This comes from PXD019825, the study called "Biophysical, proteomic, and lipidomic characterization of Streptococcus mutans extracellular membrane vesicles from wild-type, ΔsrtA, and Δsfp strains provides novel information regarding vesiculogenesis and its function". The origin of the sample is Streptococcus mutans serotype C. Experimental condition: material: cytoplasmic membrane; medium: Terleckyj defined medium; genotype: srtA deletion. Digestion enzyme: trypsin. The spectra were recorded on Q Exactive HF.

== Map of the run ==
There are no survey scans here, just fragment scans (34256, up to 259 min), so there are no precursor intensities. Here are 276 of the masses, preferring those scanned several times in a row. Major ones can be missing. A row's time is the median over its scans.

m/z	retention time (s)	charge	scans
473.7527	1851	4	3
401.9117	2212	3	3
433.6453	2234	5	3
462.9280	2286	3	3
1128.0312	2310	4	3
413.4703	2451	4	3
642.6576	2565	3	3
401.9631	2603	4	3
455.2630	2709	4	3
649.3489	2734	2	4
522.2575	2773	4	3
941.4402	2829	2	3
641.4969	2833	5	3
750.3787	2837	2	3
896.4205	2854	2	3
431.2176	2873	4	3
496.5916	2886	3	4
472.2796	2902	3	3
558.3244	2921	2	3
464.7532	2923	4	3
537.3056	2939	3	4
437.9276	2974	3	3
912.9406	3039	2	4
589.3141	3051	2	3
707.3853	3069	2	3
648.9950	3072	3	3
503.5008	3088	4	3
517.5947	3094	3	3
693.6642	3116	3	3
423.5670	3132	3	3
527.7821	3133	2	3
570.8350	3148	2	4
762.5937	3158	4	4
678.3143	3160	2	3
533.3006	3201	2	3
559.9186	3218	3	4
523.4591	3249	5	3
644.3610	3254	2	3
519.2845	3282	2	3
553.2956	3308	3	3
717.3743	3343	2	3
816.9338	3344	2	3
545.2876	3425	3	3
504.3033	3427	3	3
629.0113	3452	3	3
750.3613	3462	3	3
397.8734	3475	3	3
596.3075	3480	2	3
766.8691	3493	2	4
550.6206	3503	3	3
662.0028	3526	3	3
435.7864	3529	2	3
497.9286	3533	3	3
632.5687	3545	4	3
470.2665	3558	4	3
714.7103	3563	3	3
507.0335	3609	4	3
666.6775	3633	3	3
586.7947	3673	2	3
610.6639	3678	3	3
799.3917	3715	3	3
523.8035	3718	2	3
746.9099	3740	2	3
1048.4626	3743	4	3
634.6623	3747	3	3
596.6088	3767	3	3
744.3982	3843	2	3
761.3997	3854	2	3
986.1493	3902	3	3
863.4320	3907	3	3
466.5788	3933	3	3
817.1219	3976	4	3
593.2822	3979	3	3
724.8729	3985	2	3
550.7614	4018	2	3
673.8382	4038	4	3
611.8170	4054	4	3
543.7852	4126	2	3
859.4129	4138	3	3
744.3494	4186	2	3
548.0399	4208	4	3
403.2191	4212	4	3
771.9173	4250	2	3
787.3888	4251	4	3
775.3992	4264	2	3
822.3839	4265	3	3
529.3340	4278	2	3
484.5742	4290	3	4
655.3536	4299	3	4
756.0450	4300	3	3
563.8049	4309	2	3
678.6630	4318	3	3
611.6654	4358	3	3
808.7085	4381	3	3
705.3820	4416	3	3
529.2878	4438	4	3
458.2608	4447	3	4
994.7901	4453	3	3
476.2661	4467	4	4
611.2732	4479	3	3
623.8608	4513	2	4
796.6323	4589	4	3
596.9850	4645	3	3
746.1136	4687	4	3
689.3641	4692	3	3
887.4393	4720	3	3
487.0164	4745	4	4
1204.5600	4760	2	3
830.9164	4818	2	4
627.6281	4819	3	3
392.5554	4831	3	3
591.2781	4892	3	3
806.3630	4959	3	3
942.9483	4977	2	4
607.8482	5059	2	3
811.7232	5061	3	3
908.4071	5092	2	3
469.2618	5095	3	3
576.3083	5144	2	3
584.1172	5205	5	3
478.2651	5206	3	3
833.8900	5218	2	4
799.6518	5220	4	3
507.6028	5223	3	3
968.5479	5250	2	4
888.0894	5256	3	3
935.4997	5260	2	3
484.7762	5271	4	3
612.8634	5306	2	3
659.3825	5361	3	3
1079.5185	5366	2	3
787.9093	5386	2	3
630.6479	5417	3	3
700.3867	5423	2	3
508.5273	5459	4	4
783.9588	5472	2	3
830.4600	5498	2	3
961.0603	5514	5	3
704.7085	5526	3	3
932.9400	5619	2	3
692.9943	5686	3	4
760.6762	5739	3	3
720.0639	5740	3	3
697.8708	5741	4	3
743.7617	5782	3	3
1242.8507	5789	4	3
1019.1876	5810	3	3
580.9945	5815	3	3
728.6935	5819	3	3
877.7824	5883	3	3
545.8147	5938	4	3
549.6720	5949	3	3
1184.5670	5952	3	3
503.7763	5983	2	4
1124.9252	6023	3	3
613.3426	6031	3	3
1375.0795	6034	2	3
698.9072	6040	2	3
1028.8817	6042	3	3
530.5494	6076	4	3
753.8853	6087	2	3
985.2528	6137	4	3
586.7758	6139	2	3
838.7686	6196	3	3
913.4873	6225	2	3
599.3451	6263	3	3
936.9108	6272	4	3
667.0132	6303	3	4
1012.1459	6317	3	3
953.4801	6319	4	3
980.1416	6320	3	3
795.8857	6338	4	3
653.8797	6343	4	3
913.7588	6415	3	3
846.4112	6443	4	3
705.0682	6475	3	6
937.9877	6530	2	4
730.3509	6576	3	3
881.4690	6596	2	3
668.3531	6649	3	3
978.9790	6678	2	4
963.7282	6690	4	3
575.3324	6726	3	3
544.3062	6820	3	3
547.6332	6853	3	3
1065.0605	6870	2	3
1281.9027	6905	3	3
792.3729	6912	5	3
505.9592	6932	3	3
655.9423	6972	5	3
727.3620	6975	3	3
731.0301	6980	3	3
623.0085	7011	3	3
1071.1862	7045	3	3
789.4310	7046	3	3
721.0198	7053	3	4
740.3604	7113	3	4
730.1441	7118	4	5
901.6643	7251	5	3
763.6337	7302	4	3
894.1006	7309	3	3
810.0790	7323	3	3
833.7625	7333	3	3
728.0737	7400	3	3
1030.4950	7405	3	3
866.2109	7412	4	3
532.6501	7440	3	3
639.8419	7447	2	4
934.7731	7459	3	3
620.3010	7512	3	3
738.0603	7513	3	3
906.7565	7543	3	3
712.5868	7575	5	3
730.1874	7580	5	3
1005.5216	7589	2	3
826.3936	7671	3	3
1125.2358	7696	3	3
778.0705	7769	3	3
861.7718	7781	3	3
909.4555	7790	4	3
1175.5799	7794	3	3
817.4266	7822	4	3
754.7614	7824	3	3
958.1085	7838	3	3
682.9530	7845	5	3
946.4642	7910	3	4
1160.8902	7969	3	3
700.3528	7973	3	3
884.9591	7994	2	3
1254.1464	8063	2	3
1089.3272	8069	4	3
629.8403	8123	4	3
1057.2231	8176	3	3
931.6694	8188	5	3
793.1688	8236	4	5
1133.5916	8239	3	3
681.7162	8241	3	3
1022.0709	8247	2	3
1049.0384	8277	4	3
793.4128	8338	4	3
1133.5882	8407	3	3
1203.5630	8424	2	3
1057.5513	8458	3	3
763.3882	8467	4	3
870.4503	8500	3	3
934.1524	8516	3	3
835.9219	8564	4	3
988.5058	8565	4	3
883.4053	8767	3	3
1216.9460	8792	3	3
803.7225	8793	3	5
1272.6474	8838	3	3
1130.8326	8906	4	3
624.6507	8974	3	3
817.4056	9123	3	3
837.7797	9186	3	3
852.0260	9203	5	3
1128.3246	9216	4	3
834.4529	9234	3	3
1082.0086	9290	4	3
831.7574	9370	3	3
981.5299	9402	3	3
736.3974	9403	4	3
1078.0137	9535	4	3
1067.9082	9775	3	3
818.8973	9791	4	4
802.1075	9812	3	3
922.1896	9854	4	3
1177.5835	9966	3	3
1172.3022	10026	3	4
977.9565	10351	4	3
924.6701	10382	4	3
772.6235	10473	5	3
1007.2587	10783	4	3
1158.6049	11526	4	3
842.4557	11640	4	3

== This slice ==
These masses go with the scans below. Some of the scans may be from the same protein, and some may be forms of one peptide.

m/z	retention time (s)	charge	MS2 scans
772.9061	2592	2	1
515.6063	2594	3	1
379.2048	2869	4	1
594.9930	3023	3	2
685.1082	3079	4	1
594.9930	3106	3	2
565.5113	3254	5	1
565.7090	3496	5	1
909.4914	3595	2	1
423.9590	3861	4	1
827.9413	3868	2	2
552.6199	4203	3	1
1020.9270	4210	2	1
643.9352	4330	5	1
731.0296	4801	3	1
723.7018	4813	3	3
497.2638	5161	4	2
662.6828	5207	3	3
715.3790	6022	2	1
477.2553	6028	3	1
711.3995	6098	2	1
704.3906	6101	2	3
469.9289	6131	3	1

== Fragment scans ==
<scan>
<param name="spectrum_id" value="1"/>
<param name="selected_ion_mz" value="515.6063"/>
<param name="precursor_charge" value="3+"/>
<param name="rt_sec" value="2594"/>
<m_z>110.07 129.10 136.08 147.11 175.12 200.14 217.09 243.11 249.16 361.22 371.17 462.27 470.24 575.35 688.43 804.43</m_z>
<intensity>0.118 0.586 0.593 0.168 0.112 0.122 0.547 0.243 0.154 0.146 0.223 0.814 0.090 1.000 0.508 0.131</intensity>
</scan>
Fragment ions: 175.12 -> y1, 243.11 -> b2, 361.22 -> y3, 371.17 -> b3, 462.27 -> y4, 470.24 -> b4, 575.35 -> y5, 688.43 -> y6
Proposed peptide: NQQVGNSEIITSVR
How sure: 99%
Not ruled out: none
Source protein: Glucosyltransferase-I (gtfB, P08987) (or a close relative)

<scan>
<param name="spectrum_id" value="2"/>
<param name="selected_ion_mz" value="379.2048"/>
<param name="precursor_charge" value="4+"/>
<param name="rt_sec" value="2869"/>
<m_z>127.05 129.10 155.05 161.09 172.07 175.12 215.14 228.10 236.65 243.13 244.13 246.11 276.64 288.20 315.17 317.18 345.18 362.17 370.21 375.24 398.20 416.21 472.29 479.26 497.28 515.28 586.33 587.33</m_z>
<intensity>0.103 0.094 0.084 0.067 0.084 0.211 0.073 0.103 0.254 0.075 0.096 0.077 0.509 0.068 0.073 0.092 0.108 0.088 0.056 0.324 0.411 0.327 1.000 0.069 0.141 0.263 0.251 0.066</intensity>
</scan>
Fragment ions: 161.09 -> a2, 172.07 -> GN internal, 175.12 -> y1, 215.14 -> IE-CO internal, 228.10 -> b3-H2O, 236.65 -> y4^2, 243.13 -> IE internal, 244.13 -> SGV internal, 246.11 -> b3, 288.20 -> y2, 315.17 -> SGVA internal, 317.18 -> a4, 345.18 -> b4, 375.24 -> y3, 398.20 -> b5-H2O, 416.21 -> b5, 472.29 -> y4, 497.28 -> b6-H2O, 515.28 -> b6, 586.33 -> y5
Proposed peptide: TSGVAVIEGNNPSLR
How sure: 99%
Not ruled out: none
Source protein: Glucosyltransferase-I (gtfB, P08987) (or a close relative)

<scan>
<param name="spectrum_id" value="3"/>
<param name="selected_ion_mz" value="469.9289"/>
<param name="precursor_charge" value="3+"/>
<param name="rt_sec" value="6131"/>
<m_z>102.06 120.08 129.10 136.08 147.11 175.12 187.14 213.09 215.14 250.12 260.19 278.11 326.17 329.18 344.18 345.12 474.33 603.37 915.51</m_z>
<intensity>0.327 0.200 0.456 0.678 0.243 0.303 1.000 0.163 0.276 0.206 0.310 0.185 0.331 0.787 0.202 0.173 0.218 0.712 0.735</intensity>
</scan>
Fragment ions: 102.06 -> immonium E, 129.10 -> y1-H2O, 136.08 -> immonium Y, 147.11 -> y1, 187.14 -> y3^2, 215.14 -> b2, 260.19 -> y2, 278.11 -> NY internal, 326.17 -> IET-H2O internal, 329.18 -> b3, 344.18 -> IET internal, 474.33 -> y4, 603.37 -> y5
Proposed peptide: TINYEAIETLLK
How sure: 99%
Not ruled out: none
Source protein: Glucosyltransferase-I (gtfB, P08987) (or a close relative)

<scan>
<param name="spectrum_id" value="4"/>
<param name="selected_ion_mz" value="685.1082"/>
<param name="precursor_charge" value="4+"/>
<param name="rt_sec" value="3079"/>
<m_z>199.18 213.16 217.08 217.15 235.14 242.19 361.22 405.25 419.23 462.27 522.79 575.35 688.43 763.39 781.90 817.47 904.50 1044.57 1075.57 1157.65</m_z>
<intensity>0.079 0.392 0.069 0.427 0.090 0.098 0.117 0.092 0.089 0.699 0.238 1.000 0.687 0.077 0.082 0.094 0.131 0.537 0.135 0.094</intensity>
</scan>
Fragment ions: 217.08 -> SE internal, 242.19 -> b2, 361.22 -> y3, 405.25 -> b3, 462.27 -> y4, 575.35 -> y5, 688.43 -> y6, 817.47 -> y7, 1075.57 -> y10
Proposed peptide: IKYVSGGQAMRN(deam)QQVGNSEIITSVR as its M+1 isotope
How sure: 50%
Not ruled out: IKYVSGGQAMRNQQ(deam)VGNSEIITSVR as its M+1 isotope, probability 15%; IKYVSGGQAMRNQ(deam)QVGNSEIITSVR as its M+1 isotope, probability 10%; IKYVSGGQ(deam)AMRNQQVGNSEIITSVR as its M+1 isotope, probability 10%; something else, probability 15%
Source protein: Glucosyltransferase-I (gtfB, P08987) (or a close relative)

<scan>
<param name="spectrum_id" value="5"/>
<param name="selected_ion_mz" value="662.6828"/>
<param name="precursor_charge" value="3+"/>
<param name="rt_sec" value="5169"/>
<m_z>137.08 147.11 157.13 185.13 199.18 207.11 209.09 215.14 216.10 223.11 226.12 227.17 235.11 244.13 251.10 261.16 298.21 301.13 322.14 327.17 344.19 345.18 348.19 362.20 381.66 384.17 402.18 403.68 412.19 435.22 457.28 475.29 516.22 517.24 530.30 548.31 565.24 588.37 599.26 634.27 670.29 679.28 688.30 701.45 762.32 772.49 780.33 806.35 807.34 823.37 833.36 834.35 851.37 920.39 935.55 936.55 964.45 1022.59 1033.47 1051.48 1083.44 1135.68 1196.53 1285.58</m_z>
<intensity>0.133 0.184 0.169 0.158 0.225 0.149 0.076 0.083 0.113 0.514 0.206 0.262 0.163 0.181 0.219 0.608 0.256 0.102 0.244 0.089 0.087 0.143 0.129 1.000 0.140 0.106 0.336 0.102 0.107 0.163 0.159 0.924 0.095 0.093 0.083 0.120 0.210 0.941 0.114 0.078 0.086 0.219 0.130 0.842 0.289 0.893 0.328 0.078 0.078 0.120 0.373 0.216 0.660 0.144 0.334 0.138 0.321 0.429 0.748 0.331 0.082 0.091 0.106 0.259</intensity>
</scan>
Fragment ions: 147.11 -> y1, 157.13 -> AL-CO internal, 185.13 -> AL internal, 199.18 -> LL-CO internal, 207.11 -> YA-CO internal, 215.14 -> LT internal, 216.10 -> NT internal, 223.11 -> SY-CO internal, 227.17 -> LL internal, 235.11 -> YA internal, 244.13 -> y2-NH3, 251.10 -> SY internal, 261.16 -> y2, 298.21 -> ALL internal, 301.13 -> HY internal, 322.14 -> SYA internal, 344.19 -> y3-H2O, 345.18 -> y3-NH3, 348.19 -> YAL internal, 362.20 -> y3, 381.66 -> b6-H2O^2, 384.17 -> b3-H2O, 402.18 -> b3, 435.22 -> ALSY internal, 457.28 -> y4-H2O, 475.29 -> y4, 516.22 -> THYN internal, 517.24 -> b9-H2O^2, 565.24 -> b4, 588.37 -> y5, 599.26 -> b10-NH3^2, 679.28 -> b5, 701.45 -> y6, 762.32 -> b6-H2O, 772.49 -> y7, 780.33 -> b6, 823.37 -> a7, 833.36 -> b7-H2O, 834.35 -> b7-NH3, 851.37 -> b7, 935.55 -> y8, 964.45 -> b8, 1022.59 -> y9, 1033.47 -> b9-H2O, 1051.48 -> b9, 1135.68 -> y10, 1196.53 -> b10-H2O, 1285.58 -> b11
Proposed peptide: YTHYNTALSYALLLTNK
How sure: 99%
Not ruled out: none
Source protein: Glucosyltransferase-I (gtfB, P08987) (or a close relative)

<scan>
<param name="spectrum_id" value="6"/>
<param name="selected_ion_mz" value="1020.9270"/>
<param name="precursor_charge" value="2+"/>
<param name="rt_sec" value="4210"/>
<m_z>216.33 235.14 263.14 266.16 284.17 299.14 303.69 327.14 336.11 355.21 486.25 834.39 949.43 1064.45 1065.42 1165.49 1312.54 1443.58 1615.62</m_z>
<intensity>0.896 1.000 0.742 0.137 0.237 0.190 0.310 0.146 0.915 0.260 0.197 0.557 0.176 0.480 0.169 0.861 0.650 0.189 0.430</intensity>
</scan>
Fragment ions: 235.14 -> a2, 263.14 -> b2, 266.16 -> y2-H2O, 284.17 -> y2, 299.14 -> YY-CO internal, 327.14 -> YY internal, 355.21 -> y3, 486.25 -> y4, 834.39 -> y7, 949.43 -> y8, 1064.45 -> y9, 1165.49 -> y10
Proposed peptide: VYYGDMFTDDGQYMAHK
How sure: 99%
Not ruled out: none
Source protein: Glucosyltransferase-I (gtfB, P08987) (or a close relative)

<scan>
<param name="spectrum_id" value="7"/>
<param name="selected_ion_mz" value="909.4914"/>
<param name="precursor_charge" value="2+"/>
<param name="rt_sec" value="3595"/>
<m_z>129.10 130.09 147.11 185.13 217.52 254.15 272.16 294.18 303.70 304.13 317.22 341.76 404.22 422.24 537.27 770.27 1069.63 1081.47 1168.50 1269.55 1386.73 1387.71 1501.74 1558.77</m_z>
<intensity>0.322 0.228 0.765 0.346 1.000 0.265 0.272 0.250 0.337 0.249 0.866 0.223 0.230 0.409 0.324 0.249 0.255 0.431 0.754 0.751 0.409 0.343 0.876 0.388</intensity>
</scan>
Fragment ions: no ion series assigned
Proposed peptide: no confident match

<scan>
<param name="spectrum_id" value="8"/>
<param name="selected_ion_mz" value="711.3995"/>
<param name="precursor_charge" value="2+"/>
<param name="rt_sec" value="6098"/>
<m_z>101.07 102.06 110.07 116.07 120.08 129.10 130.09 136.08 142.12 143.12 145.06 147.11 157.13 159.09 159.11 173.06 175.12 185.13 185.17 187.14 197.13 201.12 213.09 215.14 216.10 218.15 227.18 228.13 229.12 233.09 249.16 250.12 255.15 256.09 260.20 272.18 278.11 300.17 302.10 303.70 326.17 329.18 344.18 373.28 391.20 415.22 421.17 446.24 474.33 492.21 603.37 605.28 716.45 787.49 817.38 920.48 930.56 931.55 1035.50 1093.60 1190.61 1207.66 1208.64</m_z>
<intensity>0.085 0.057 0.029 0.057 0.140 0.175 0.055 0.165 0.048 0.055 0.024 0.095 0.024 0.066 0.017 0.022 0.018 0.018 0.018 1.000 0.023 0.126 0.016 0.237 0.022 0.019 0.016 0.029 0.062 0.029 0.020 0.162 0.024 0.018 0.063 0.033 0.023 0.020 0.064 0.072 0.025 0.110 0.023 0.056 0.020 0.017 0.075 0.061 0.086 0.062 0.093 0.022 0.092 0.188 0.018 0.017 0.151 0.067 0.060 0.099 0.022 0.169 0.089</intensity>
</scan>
Relative to scan 3, this peptide measures about 14.02 Da heavier. Shared peaks include that scan's b2, b3, y1, y2, y4 and y5.
Fragment ions: 102.06 -> immonium E, 129.10 -> y1-H2O, 130.09 -> y1-NH3, 136.08 -> immonium Y, 147.11 -> y1, 157.13 -> AI-CO internal, 185.13 -> AI internal, 187.14 -> a2, 197.13 -> b2-H2O, 215.14 -> b2, 227.18 -> LL internal, 228.13 -> IN internal, 250.12 -> NY-CO internal, 260.20 -> y2, 278.11 -> NY internal, 326.17 -> IET-H2O internal, 329.18 -> b3, 344.18 -> IET internal, 373.28 -> y3, 391.20 -> INY internal, 415.22 -> AIET internal, 421.17 -> NYE(me) internal, 474.33 -> y4, 492.21 -> NYE(me)A internal, 603.37 -> y5, 716.45 -> y6, 787.49 -> y7, 930.56 -> y8, 1093.60 -> y9, 1190.61 -> y10-NH3, 1207.66 -> y10
Proposed peptide: TINYE(me)AIETLLK
How sure: 90%
Not ruled out: none
Source protein: Glucosyltransferase-I (gtfB, P08987) (or a close relative)

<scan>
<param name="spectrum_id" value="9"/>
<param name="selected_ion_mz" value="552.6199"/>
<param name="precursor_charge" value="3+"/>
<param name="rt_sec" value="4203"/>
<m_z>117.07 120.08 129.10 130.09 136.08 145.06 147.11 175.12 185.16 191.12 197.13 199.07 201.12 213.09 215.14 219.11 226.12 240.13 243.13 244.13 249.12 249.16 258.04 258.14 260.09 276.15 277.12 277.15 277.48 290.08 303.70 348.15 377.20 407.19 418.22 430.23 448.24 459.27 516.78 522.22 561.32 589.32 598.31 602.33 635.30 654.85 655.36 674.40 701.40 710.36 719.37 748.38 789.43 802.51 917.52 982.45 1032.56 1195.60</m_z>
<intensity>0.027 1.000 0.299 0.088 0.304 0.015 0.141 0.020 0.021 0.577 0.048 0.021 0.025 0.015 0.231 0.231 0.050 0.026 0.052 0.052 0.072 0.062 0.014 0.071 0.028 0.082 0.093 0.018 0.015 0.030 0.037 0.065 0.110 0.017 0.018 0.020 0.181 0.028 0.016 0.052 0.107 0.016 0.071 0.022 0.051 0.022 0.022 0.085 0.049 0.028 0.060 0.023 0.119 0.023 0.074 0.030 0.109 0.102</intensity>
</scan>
Fragment ions: 120.08 -> immonium F, 129.10 -> y1-H2O, 130.09 -> y1-NH3, 136.08 -> immonium Y, 147.11 -> y1, 191.12 -> a2, 215.14 -> EI-CO internal, 219.11 -> b2, 243.13 -> EI internal, 244.13 -> N(deam)K internal, 249.16 -> IY-CO internal, 258.14 -> y2-H2O, 276.15 -> y2, 277.15 -> IY internal, 348.15 -> b3, 377.20 -> y3, 407.19 -> YN(deam)K internal, 430.23 -> y4-H2O, 448.24 -> y4, 459.27 -> y8^2, 516.78 -> y9^2, 522.22 -> YN(deam)KD internal, 561.32 -> y5, 598.31 -> y10^2, 654.85 -> y11^2, 674.40 -> y6, 710.36 -> y12-H2O^2, 719.37 -> y12^2, 789.43 -> y7, 917.52 -> y8, 982.45 -> b8, 1032.56 -> y9, 1195.60 -> y10
Proposed peptide: AFEIYN(deam)KDLLATEK
How sure: 99%
Not ruled out: none
Source protein: Glucosyltransferase-I (gtfB, P08987) (or a close relative)

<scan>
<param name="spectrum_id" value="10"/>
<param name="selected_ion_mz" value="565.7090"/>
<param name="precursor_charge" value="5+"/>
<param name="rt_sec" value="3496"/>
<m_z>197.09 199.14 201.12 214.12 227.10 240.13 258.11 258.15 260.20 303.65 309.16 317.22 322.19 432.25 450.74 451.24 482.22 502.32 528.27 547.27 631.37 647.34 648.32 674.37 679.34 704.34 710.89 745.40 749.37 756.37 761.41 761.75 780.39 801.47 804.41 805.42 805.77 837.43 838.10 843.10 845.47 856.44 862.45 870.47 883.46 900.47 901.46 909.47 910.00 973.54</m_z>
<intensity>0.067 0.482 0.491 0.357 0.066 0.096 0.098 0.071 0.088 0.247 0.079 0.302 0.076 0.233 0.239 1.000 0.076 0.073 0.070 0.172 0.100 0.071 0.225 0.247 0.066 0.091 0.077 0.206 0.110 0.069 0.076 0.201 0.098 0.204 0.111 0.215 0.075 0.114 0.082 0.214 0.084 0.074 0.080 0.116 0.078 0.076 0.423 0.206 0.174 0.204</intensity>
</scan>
Fragment ions: 199.14 -> b2, 260.20 -> y2, 317.22 -> y3, 432.25 -> y4, 451.24 -> AHKN internal, 547.27 -> y5, 648.32 -> y6, 749.37 -> y7, 761.41 -> y21^3, 761.75 -> y21^3 M+1, 843.10 -> y23^3, 862.45 -> y8, 973.54 -> y17^2
Proposed peptide: VVVNMGAAHKNQAYRPLLLTTDN(deam)GIK
How sure: 90%
Not ruled out: none
Source protein: Glucosyltransferase-I (gtfB, P08987) (or a close relative)

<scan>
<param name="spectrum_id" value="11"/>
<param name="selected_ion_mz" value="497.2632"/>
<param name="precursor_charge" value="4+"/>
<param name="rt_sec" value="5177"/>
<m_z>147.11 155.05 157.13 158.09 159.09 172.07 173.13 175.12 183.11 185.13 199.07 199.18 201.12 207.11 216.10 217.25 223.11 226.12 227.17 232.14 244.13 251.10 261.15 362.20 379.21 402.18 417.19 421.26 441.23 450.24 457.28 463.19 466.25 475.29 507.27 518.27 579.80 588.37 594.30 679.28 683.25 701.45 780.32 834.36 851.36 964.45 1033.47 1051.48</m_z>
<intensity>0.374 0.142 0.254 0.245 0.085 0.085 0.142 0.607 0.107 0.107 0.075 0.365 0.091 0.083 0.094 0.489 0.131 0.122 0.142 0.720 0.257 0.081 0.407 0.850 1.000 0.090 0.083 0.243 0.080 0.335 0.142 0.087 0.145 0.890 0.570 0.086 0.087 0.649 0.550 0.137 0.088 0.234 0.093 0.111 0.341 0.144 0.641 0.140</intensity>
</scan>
Same neutral mass as scan 5, at another charge and at about the same time. Recurring here: scan 5's b8, b9, y1, y2, y3, y4, y5 and y6.
Fragment ions: 147.11 -> y1, 157.13 -> AL-CO internal, 173.13 -> LS-CO internal, 183.11 -> LS-H2O internal, 185.13 -> AL internal, 199.18 -> LL-CO internal, 201.12 -> LS internal, 216.10 -> NT internal, 223.11 -> SY-CO internal, 227.17 -> LL internal, 244.13 -> y2-NH3, 251.10 -> SY internal, 261.15 -> y2, 362.20 -> y3, 402.18 -> b3, 417.19 -> b7-H2O^2, 457.28 -> y4-H2O, 475.29 -> y4, 588.37 -> y5, 679.28 -> b5, 701.45 -> y6, 780.32 -> b6, 851.36 -> b7, 964.45 -> b8, 1033.47 -> b9-H2O, 1051.48 -> b9
Proposed peptide: YTHYNTALSYALLLTNK
How sure: 99%
Not ruled out: none
Source protein: Glucosyltransferase-I (gtfB, P08987) (or a close relative)

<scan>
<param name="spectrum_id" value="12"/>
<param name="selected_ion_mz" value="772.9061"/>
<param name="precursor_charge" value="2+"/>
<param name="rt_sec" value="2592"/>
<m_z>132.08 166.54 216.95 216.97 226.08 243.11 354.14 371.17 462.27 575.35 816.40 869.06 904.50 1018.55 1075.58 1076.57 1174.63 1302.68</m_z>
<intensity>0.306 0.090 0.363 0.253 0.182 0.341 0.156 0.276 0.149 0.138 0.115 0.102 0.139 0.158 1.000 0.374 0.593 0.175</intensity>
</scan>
The same neutral mass as scan 1, at another charge and at about the same time. Shared peaks include scan 1's b2, b3, y4 and y5.
Fragment ions: 226.08 -> b2-NH3, 243.11 -> b2, 354.14 -> b3-NH3, 371.17 -> b3, 462.27 -> y4, 575.35 -> y5, 904.50 -> y8, 1018.55 -> y9, 1075.58 -> y10, 1174.63 -> y11, 1302.68 -> y12
Proposed peptide: NQQVGNSEIITSVR
How sure: 99%
Not ruled out: none
Source protein: Glucosyltransferase-I (gtfB, P08987) (or a close relative)

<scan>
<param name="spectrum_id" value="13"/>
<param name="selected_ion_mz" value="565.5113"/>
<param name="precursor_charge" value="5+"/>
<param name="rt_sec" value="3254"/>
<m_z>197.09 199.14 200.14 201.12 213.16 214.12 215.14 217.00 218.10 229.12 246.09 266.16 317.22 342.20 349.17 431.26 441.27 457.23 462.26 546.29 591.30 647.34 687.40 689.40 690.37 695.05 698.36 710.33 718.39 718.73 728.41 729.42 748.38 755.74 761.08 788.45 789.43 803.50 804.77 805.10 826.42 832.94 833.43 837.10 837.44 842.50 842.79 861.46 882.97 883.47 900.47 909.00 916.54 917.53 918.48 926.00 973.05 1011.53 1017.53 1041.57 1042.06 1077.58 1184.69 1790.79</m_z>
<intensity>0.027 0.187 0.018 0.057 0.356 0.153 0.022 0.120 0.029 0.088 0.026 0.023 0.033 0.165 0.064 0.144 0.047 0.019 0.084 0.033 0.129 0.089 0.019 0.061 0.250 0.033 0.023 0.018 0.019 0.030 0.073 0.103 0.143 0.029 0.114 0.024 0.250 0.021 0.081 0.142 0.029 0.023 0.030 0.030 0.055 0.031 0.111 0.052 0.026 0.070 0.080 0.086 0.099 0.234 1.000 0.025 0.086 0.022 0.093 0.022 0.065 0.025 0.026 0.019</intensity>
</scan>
Relative to scan 10, the neutral mass is about 0.99 Da lighter. Shared peaks include that scan's b2 and y3. Moved by the same mass, divided by the ion's charge: that scan's y4 to 431.26, y5 to 546.29, y6 to 647.34, y7 to 748.38, y17^2 to 973.05.
Fragment ions: 199.14 -> b2, 317.22 -> y3, 431.26 -> y4, 546.29 -> y5, 647.34 -> y6, 718.39 -> y19^3, 718.73 -> y19^3 M+1, 748.38 -> y7, 761.08 -> y21^3, 804.77 -> y22^3, 805.10 -> y22^3 M+1, 909.00 -> y16^2, 973.05 -> y17^2, 1041.57 -> y18^2, 1184.69 -> y11
Proposed peptide: VVVNMGAAHKNQAYRPLLLTTDNGIK
How sure: 99%
Not ruled out: none
Source protein: Glucosyltransferase-I (gtfB, P08987) (or a close relative)

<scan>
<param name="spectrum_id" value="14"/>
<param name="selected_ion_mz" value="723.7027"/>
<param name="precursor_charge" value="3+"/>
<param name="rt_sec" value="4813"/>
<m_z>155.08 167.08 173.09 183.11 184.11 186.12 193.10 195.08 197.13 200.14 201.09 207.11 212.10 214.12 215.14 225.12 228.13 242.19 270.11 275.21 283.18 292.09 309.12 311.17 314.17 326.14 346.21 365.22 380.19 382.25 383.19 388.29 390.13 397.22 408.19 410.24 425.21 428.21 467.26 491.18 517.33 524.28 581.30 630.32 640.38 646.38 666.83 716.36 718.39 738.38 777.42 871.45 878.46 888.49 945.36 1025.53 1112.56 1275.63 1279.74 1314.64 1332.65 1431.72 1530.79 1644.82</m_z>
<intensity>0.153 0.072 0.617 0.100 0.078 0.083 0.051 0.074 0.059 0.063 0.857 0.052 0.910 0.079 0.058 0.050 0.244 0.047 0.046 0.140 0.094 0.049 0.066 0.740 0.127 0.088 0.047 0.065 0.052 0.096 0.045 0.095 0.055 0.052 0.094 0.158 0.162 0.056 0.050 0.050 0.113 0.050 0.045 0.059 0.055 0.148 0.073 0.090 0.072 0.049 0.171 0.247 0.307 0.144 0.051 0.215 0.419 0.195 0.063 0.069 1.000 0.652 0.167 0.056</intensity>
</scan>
Fragment ions: 173.09 -> a2, 184.11 -> NP-CO internal, 186.12 -> NV-CO internal, 200.14 -> IN-CO internal, 201.09 -> b2, 212.10 -> NP internal, 214.12 -> NV internal, 228.13 -> IN internal, 242.19 -> IK internal, 275.21 -> y2, 311.17 -> PNV internal, 314.17 -> b3, 326.14 -> NPN internal, 388.29 -> y3, 390.13 -> MEE internal, 410.24 -> PNVV internal, 425.21 -> NPNV internal, 428.21 -> b4, 467.26 -> PNVVG internal, 491.18 -> TMEE internal, 517.33 -> y4, 630.32 -> PNVVGY internal, 646.38 -> y5, 666.83 -> y11^2, 716.36 -> y12^2, 738.38 -> b7, 777.42 -> y6, 871.45 -> y15^2, 878.46 -> y7, 1025.53 -> y8, 1112.56 -> y9, 1275.63 -> y10, 1314.64 -> y11-H2O, 1332.65 -> y11, 1431.72 -> y12, 1530.79 -> y13, 1644.82 -> y14
Proposed peptide: AEINPNVVGYSFTMEEIKK
How sure: 99%
Not ruled out: none
Source protein: Glucosyltransferase-I (gtfB, P08987) (or a close relative)

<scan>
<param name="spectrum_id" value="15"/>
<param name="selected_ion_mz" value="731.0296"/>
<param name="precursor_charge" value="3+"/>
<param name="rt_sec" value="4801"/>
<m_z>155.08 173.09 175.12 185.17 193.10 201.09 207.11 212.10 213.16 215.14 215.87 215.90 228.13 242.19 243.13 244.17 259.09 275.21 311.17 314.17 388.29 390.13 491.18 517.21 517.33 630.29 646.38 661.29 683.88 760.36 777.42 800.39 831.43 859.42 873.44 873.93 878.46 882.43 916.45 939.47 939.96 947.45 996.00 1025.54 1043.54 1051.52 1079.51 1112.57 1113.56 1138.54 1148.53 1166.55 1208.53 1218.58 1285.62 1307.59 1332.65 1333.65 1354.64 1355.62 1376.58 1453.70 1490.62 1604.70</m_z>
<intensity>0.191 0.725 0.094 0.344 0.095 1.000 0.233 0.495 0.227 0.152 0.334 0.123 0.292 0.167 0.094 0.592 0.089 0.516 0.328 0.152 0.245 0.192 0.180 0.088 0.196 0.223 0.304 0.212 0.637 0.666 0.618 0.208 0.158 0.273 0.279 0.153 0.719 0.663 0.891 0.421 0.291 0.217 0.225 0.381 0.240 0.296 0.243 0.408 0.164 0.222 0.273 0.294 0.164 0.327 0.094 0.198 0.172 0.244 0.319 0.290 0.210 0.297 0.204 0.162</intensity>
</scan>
Fragment ions: no ion series assigned
Proposed peptide: no peptide assigned

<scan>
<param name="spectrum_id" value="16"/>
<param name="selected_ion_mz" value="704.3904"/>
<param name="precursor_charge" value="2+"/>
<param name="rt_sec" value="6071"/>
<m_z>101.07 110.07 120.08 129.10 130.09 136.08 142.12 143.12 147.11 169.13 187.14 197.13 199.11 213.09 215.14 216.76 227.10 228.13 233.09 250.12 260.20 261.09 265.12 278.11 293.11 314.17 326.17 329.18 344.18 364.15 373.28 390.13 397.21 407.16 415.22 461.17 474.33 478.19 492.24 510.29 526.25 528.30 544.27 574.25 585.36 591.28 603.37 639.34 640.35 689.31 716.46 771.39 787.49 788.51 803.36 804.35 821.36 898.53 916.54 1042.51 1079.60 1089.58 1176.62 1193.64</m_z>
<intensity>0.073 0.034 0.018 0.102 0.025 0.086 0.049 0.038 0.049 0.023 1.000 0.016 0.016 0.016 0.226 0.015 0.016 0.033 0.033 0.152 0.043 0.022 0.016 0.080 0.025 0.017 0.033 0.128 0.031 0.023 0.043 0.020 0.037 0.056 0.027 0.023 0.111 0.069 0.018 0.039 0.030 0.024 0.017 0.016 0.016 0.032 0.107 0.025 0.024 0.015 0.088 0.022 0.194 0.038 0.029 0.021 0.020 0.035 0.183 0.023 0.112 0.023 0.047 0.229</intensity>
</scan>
Same neutral mass as scan 3, at another charge. Recurring here: scan 3's b2, b3, y1, y2, y4 and y5.
Fragment ions: 129.10 -> y1-H2O, 130.09 -> y1-NH3, 136.08 -> immonium Y, 147.11 -> y1, 187.14 -> a2, 197.13 -> b2-H2O, 215.14 -> b2, 228.13 -> IN internal, 250.12 -> NY-CO internal, 260.20 -> y2, 265.12 -> YE-CO internal, 278.11 -> NY internal, 293.11 -> YE internal, 314.17 -> EAI internal, 326.17 -> IET-H2O internal, 329.18 -> b3, 344.18 -> IET internal, 364.15 -> YEA internal, 373.28 -> y3, 407.16 -> NYE internal, 415.22 -> AIET internal, 474.33 -> y4, 478.19 -> NYEA internal, 492.24 -> b4, 585.36 -> y5-H2O, 603.37 -> y5, 716.46 -> y6, 787.49 -> y7, 898.53 -> y8-H2O, 916.54 -> y8, 1079.60 -> y9, 1176.62 -> y10-NH3, 1193.64 -> y10
Proposed peptide: TINYEAIETLLK
How sure: 99%
Not ruled out: none
Source protein: Glucosyltransferase-I (gtfB, P08987) (or a close relative)

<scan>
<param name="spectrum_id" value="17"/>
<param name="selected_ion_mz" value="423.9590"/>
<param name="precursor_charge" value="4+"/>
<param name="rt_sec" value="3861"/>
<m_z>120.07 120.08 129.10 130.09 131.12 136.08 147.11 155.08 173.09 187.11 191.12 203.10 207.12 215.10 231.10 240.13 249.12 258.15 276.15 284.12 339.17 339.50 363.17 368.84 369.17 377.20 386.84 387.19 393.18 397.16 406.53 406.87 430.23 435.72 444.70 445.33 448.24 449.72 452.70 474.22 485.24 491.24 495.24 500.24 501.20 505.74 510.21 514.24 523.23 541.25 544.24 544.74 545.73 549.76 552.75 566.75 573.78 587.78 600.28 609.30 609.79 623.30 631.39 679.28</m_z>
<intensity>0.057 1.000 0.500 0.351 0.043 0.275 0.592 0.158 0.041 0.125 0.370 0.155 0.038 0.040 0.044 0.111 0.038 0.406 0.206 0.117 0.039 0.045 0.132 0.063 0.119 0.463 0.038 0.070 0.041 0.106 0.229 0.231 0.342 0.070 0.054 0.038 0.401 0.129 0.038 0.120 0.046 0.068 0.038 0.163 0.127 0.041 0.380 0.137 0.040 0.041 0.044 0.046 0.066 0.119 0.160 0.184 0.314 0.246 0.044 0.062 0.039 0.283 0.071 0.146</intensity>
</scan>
Relative to scan 9, the neutral mass is about 36.97 Da heavier. Shared peaks include that scan's y1, y2, y3 and y4.
Fragment ions: 120.08 -> immonium F, 129.10 -> y1-H2O, 130.09 -> y1-NH3, 136.08 -> immonium Y, 147.11 -> y1, 191.12 -> a2, 203.10 -> TE-CO internal, 231.10 -> TE internal, 258.15 -> y2-H2O, 276.15 -> y2, 377.20 -> y3, 430.23 -> y4-H2O, 448.24 -> y4, 452.70 -> b7^2, 501.20 -> b8-H2O^2, 510.21 -> b8^2, 541.25 -> y13^3, 566.75 -> b9^2, 623.30 -> b10^2
Proposed peptide: AFEIYNKDLLATEK with a calcium ion in place of two protons (+37.947 Da) (unlocalised)
How sure: 90%
Not ruled out: none
Source protein: Glucosyltransferase-I (gtfB, P08987) (or a close relative)

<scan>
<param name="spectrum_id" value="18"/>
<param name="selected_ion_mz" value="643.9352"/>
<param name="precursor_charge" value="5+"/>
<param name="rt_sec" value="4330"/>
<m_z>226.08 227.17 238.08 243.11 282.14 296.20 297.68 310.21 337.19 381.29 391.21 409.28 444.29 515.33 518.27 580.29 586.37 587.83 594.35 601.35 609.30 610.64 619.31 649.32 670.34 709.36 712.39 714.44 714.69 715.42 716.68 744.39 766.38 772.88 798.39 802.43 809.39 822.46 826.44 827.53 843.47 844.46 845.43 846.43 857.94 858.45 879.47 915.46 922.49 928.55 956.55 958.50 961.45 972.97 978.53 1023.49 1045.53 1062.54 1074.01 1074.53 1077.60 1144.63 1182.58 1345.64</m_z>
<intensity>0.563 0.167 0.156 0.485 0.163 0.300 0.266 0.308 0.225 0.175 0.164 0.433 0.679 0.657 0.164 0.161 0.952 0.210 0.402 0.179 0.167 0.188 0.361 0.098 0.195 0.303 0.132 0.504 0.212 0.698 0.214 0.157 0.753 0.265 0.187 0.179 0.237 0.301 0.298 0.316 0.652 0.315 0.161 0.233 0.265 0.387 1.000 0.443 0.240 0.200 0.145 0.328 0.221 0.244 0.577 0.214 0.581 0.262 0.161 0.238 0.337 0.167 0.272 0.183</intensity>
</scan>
Fragment ions: 226.08 -> b2-NH3, 227.17 -> LL internal, 243.11 -> b2, 391.21 -> AYR internal, 444.29 -> y4, 515.33 -> y5, 586.37 -> y6, 610.64 -> y17^3, 715.42 -> y7, 772.88 -> y14^2, 826.44 -> y8-NH3, 843.47 -> y8, 857.94 -> y16^2, 858.45 -> y16^2 M+1, 915.46 -> y17^2, 956.55 -> b8, 958.50 -> y9, 972.97 -> y18^2, 1023.49 -> y19^2, 1045.53 -> y10, 1074.01 -> y20^2, 1182.58 -> y11, 1345.64 -> y12
Proposed peptide: NQAYRPLLLTTDN(deam)GIKAYHSDQEAAGLVR
How sure: 95%
Not ruled out: none
Source protein: Glucosyltransferase-I (gtfB, P08987) (or a close relative)

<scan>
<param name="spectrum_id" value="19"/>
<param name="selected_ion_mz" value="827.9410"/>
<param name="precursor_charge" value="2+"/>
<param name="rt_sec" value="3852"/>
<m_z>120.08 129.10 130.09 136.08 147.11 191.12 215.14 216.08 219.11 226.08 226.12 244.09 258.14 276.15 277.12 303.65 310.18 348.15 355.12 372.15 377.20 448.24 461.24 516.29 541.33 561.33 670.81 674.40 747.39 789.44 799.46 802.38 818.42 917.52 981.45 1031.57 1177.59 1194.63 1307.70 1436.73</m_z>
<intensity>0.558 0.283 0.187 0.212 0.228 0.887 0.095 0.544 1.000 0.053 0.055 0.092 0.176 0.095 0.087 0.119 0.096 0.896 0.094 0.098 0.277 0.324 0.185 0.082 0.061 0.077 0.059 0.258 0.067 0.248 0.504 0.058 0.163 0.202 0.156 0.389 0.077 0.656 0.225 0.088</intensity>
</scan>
Against scan 9, the neutral mass is about 0.97 Da lighter. Recurring here: scan 9's y1, y2, y3, y4, y5, y6, y7 and y8. Shifted by that mass, divided by the ion's charge: scan 9's y9 to 1031.57, y9^2 to 516.29, y10 to 1194.63.
Fragment ions: 120.08 -> immonium F, 129.10 -> y1-H2O, 130.09 -> y1-NH3, 136.08 -> immonium Y, 147.11 -> y1, 191.12 -> a2, 219.11 -> b2, 258.14 -> y2-H2O, 276.15 -> y2, 277.12 -> FE internal, 348.15 -> b3, 377.20 -> y3, 448.24 -> y4, 461.24 -> b4, 516.29 -> y9^2, 561.33 -> y5, 674.40 -> y6, 789.44 -> y7, 917.52 -> y8, 1031.57 -> y9, 1177.59 -> y10-NH3, 1194.63 -> y10, 1307.70 -> y11
Proposed peptide: AFEIYNKDLLATEK
How sure: 99%
Not ruled out: none
Source protein: Glucosyltransferase-I (gtfB, P08987) (or a close relative)

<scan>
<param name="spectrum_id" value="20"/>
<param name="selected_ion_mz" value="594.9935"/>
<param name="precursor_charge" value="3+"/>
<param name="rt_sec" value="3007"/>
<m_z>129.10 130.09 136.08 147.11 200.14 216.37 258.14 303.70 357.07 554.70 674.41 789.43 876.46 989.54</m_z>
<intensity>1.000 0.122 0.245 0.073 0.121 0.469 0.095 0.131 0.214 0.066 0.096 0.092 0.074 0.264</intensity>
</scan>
Compared with scan 19, the neutral mass is about 128.09 Da heavier. Recurring here: that scan's y1, y6 and y7.
Fragment ions: 129.10 -> y1-H2O, 130.09 -> y1-NH3, 136.08 -> immonium Y, 147.11 -> y1, 200.14 -> b2, 258.14 -> y2-H2O, 674.41 -> y6, 789.43 -> y7
Proposed peptide: KAFEIYNKDLLATEK
How sure: 90%
Not ruled out: none
Source protein: Glucosyltransferase-I (gtfB, P08987) (or a close relative)

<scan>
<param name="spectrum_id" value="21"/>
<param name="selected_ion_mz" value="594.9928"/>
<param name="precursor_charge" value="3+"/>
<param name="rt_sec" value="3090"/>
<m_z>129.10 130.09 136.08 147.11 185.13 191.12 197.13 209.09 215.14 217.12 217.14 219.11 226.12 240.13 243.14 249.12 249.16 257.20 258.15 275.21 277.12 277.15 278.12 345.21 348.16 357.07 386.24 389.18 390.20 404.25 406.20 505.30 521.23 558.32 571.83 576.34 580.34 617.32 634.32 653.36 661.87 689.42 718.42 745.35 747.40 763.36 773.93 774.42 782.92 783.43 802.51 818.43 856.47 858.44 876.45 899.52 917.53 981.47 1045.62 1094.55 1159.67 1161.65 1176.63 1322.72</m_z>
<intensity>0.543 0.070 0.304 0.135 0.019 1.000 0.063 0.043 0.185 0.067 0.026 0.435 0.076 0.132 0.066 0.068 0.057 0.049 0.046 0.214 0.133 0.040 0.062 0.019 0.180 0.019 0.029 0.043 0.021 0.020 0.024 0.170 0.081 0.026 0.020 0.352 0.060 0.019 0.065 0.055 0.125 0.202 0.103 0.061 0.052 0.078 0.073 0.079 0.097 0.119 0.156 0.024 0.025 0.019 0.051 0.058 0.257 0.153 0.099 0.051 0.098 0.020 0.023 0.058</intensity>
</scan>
Against scan 19, the neutral mass is about 128.09 Da heavier. The peaks in common include that scan's b2, b3 and y1. Moved by the same mass: that scan's y2 to 404.25 (y3 here), y3 to 505.30 (y4 here), y4 to 576.34 (y5 here), y5 to 689.42 (y6 here), y6 to 802.51 (y7 here).
Fragment ions: 129.10 -> y1-H2O, 130.09 -> y1-NH3, 136.08 -> immonium Y, 147.11 -> y1, 185.13 -> LA internal, 191.12 -> a2, 219.11 -> b2, 240.13 -> EK-H2O internal, 249.12 -> FE-CO internal, 257.20 -> y2-H2O, 258.15 -> EK internal, 275.21 -> y2, 277.12 -> FE internal, 278.12 -> YN internal, 345.21 -> y6^2, 348.16 -> b3, 386.24 -> y3-H2O, 390.20 -> FEI internal, 404.25 -> y3, 505.30 -> y4, 521.23 -> YNKD internal, 558.32 -> y5-H2O, 571.83 -> y10-NH3^2, 576.34 -> y5, 580.34 -> y10^2, 653.36 -> y11-NH3^2, 661.87 -> y11^2, 689.42 -> y6, 718.42 -> y12^2, 773.93 -> y13-H2O^2, 774.42 -> y13-NH3^2, 782.92 -> y13^2, 783.43 -> y13^2 M+1, 802.51 -> y7, 856.47 -> y14^2, 899.52 -> y8-H2O, 917.53 -> y8, 981.47 -> b8, 1045.62 -> y9, 1094.55 -> b9, 1159.67 -> y10, 1322.72 -> y11
Proposed peptide: AFEIYNKDLLATEKK
How sure: 99%
Not ruled out: none
Source protein: Glucosyltransferase-I (gtfB, P08987) (or a close relative)

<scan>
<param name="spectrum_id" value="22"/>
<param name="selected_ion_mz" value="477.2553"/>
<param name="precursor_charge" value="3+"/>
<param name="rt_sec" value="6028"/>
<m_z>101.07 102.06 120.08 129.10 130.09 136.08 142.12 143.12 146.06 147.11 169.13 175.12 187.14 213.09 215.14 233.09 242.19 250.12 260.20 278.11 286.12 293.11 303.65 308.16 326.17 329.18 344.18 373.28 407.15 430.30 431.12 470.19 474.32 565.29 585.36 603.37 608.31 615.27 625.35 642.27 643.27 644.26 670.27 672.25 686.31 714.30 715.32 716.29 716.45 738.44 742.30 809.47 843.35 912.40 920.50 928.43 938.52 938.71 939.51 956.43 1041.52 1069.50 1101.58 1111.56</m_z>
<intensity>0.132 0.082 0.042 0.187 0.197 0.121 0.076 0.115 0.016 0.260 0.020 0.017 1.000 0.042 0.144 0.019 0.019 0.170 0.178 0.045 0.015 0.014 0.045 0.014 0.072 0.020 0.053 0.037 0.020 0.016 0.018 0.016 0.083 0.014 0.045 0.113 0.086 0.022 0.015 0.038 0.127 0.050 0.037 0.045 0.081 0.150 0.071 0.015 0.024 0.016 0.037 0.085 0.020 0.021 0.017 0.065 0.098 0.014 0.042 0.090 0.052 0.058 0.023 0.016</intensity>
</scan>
Against scan 16, the neutral mass is about 21.98 Da heavier. Recurring here: scan 16's b2, b3, y1, y2, y3, y4, y5 and y6. Moved by the same mass: that scan's y8 to 938.52, y9 to 1101.58.
Fragment ions: 102.06 -> immonium E, 129.10 -> y1-H2O, 130.09 -> y1-NH3, 136.08 -> immonium Y, 147.11 -> y1, 187.14 -> y3^2, 215.14 -> b2, 242.19 -> y2-H2O, 250.12 -> NY-CO internal, 260.20 -> y2, 278.11 -> NY internal, 326.17 -> IET-H2O internal, 329.18 -> b3, 344.18 -> IET internal, 373.28 -> y3, 474.32 -> y4, 585.36 -> y5-H2O, 603.37 -> y5, 608.31 -> y10^2, 643.27 -> b5, 686.31 -> a6, 714.30 -> b6, 716.45 -> y6, 920.50 -> y8-H2O, 928.43 -> a8, 938.52 -> y8, 956.43 -> b8, 1101.58 -> y9
Proposed peptide: TINYEAIETLLK, carrying a sodium ion in place of a proton (+21.982 Da) at an undetermined site
How sure: 90%
Not ruled out: none
Source protein: Glucosyltransferase-I (gtfB, P08987) (or a close relative)

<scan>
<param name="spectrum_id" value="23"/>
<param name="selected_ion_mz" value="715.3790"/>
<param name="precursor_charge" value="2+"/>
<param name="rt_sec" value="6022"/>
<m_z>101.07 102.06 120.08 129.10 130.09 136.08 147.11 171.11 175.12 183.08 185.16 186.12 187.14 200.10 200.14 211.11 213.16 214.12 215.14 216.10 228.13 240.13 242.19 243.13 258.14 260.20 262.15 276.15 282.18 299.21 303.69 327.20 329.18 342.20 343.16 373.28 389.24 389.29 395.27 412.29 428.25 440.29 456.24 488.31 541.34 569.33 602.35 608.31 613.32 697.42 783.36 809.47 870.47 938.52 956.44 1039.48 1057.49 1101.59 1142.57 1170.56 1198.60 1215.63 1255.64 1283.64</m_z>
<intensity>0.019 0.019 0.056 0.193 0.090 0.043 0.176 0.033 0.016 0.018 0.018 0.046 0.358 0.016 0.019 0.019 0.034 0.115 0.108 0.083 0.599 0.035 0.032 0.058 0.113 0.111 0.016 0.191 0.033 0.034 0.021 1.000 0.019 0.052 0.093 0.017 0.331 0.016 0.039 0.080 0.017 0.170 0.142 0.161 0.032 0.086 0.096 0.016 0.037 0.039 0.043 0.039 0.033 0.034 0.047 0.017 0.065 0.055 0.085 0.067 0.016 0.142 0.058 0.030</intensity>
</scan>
The same neutral mass as scan 22, at another charge and at about the same time. Recurring here: scan 22's b3, b8, y1, y2, y3, y8, y9 and y10^2.
Fragment ions: 102.06 -> immonium E, 129.10 -> y1-H2O, 130.09 -> y1-NH3, 136.08 -> immonium Y, 147.11 -> y1, 187.14 -> a2, 215.14 -> b2, 242.19 -> y2-H2O, 260.20 -> y2, 329.18 -> b3, 373.28 -> y3, 608.31 -> y10^2, 938.52 -> y8, 956.44 -> b8, 1039.48 -> b9-H2O, 1057.49 -> b9, 1101.59 -> y9, 1142.57 -> a10, 1170.56 -> b10, 1198.60 -> y10-NH3, 1215.63 -> y10, 1283.64 -> b11
Proposed peptide: TINYEAIETLLK with a sodium ion in place of a proton (+21.982 Da) (unlocalised)
How sure: 90%
Not ruled out: none
Source protein: Glucosyltransferase-I (gtfB, P08987) (or a close relative)

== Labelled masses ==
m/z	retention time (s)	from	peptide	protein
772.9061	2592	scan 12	NQQVGNSEIITSVR	gtfB (or a close relative)
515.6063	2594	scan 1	NQQVGNSEIITSVR	gtfB (or a close relative)
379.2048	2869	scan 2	TSGVAVIEGNNPSLR	gtfB (or a close relative)
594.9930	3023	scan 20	KAFEIYNKDLLATEK	gtfB (or a close relative)
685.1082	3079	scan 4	IKYVSGGQAMRN(deam)QQVGNSEIITSVR as its M+1 isotope (uncertain)	gtfB (or a close relative)
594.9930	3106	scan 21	AFEIYNKDLLATEKK	gtfB (or a close relative)
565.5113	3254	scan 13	VVVNMGAAHKNQAYRPLLLTTDNGIK	gtfB (or a close relative)
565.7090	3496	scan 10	VVVNMGAAHKNQAYRPLLLTTDN(deam)GIK	gtfB (or a close relative)
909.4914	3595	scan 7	unlabelled	-
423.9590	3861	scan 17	AFEIYNKDLLATEK, carrying a calcium ion in place of two protons (+37.947 Da) at an undetermined site	gtfB (or a close relative)
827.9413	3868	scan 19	AFEIYNKDLLATEK	gtfB (or a close relative)
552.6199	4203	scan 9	AFEIYN(deam)KDLLATEK	gtfB (or a close relative)
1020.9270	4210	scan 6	VYYGDMFTDDGQYMAHK	gtfB (or a close relative)
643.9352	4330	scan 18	NQAYRPLLLTTDN(deam)GIKAYHSDQEAAGLVR	gtfB (or a close relative)
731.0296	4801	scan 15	unlabelled	-
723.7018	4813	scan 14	AEINPNVVGYSFTMEEIKK	gtfB (or a close relative)
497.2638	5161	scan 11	YTHYNTALSYALLLTNK	gtfB (or a close relative)
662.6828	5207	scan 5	YTHYNTALSYALLLTNK	gtfB (or a close relative)
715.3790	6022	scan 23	TINYEAIETLLK with a sodium ion in place of a proton (+21.982 Da); the site is not settled	gtfB (or a close relative)
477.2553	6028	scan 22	TINYEAIETLLK with a sodium ion in place of a proton (+21.982 Da) (unlocalised)	gtfB (or a close relative)
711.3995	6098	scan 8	TINYE(me)AIETLLK	gtfB (or a close relative)
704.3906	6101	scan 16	TINYEAIETLLK	gtfB (or a close relative)
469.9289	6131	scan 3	TINYEAIETLLK	gtfB (or a close relative)

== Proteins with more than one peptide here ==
- Scans 1, 2, 3, 4, 5, 6, 8, 9, 10, 11, 12, 13, 14, 16, 17, 18, 19, 20, 21, 22 and 23: 12 peptides of Glucosyltransferase-I (gtfB, P08987). These scans cover residues 575-625, 631-659, 662-686, 704-718 and 725-763 of its 1476 residues. Each could also come from a close relative.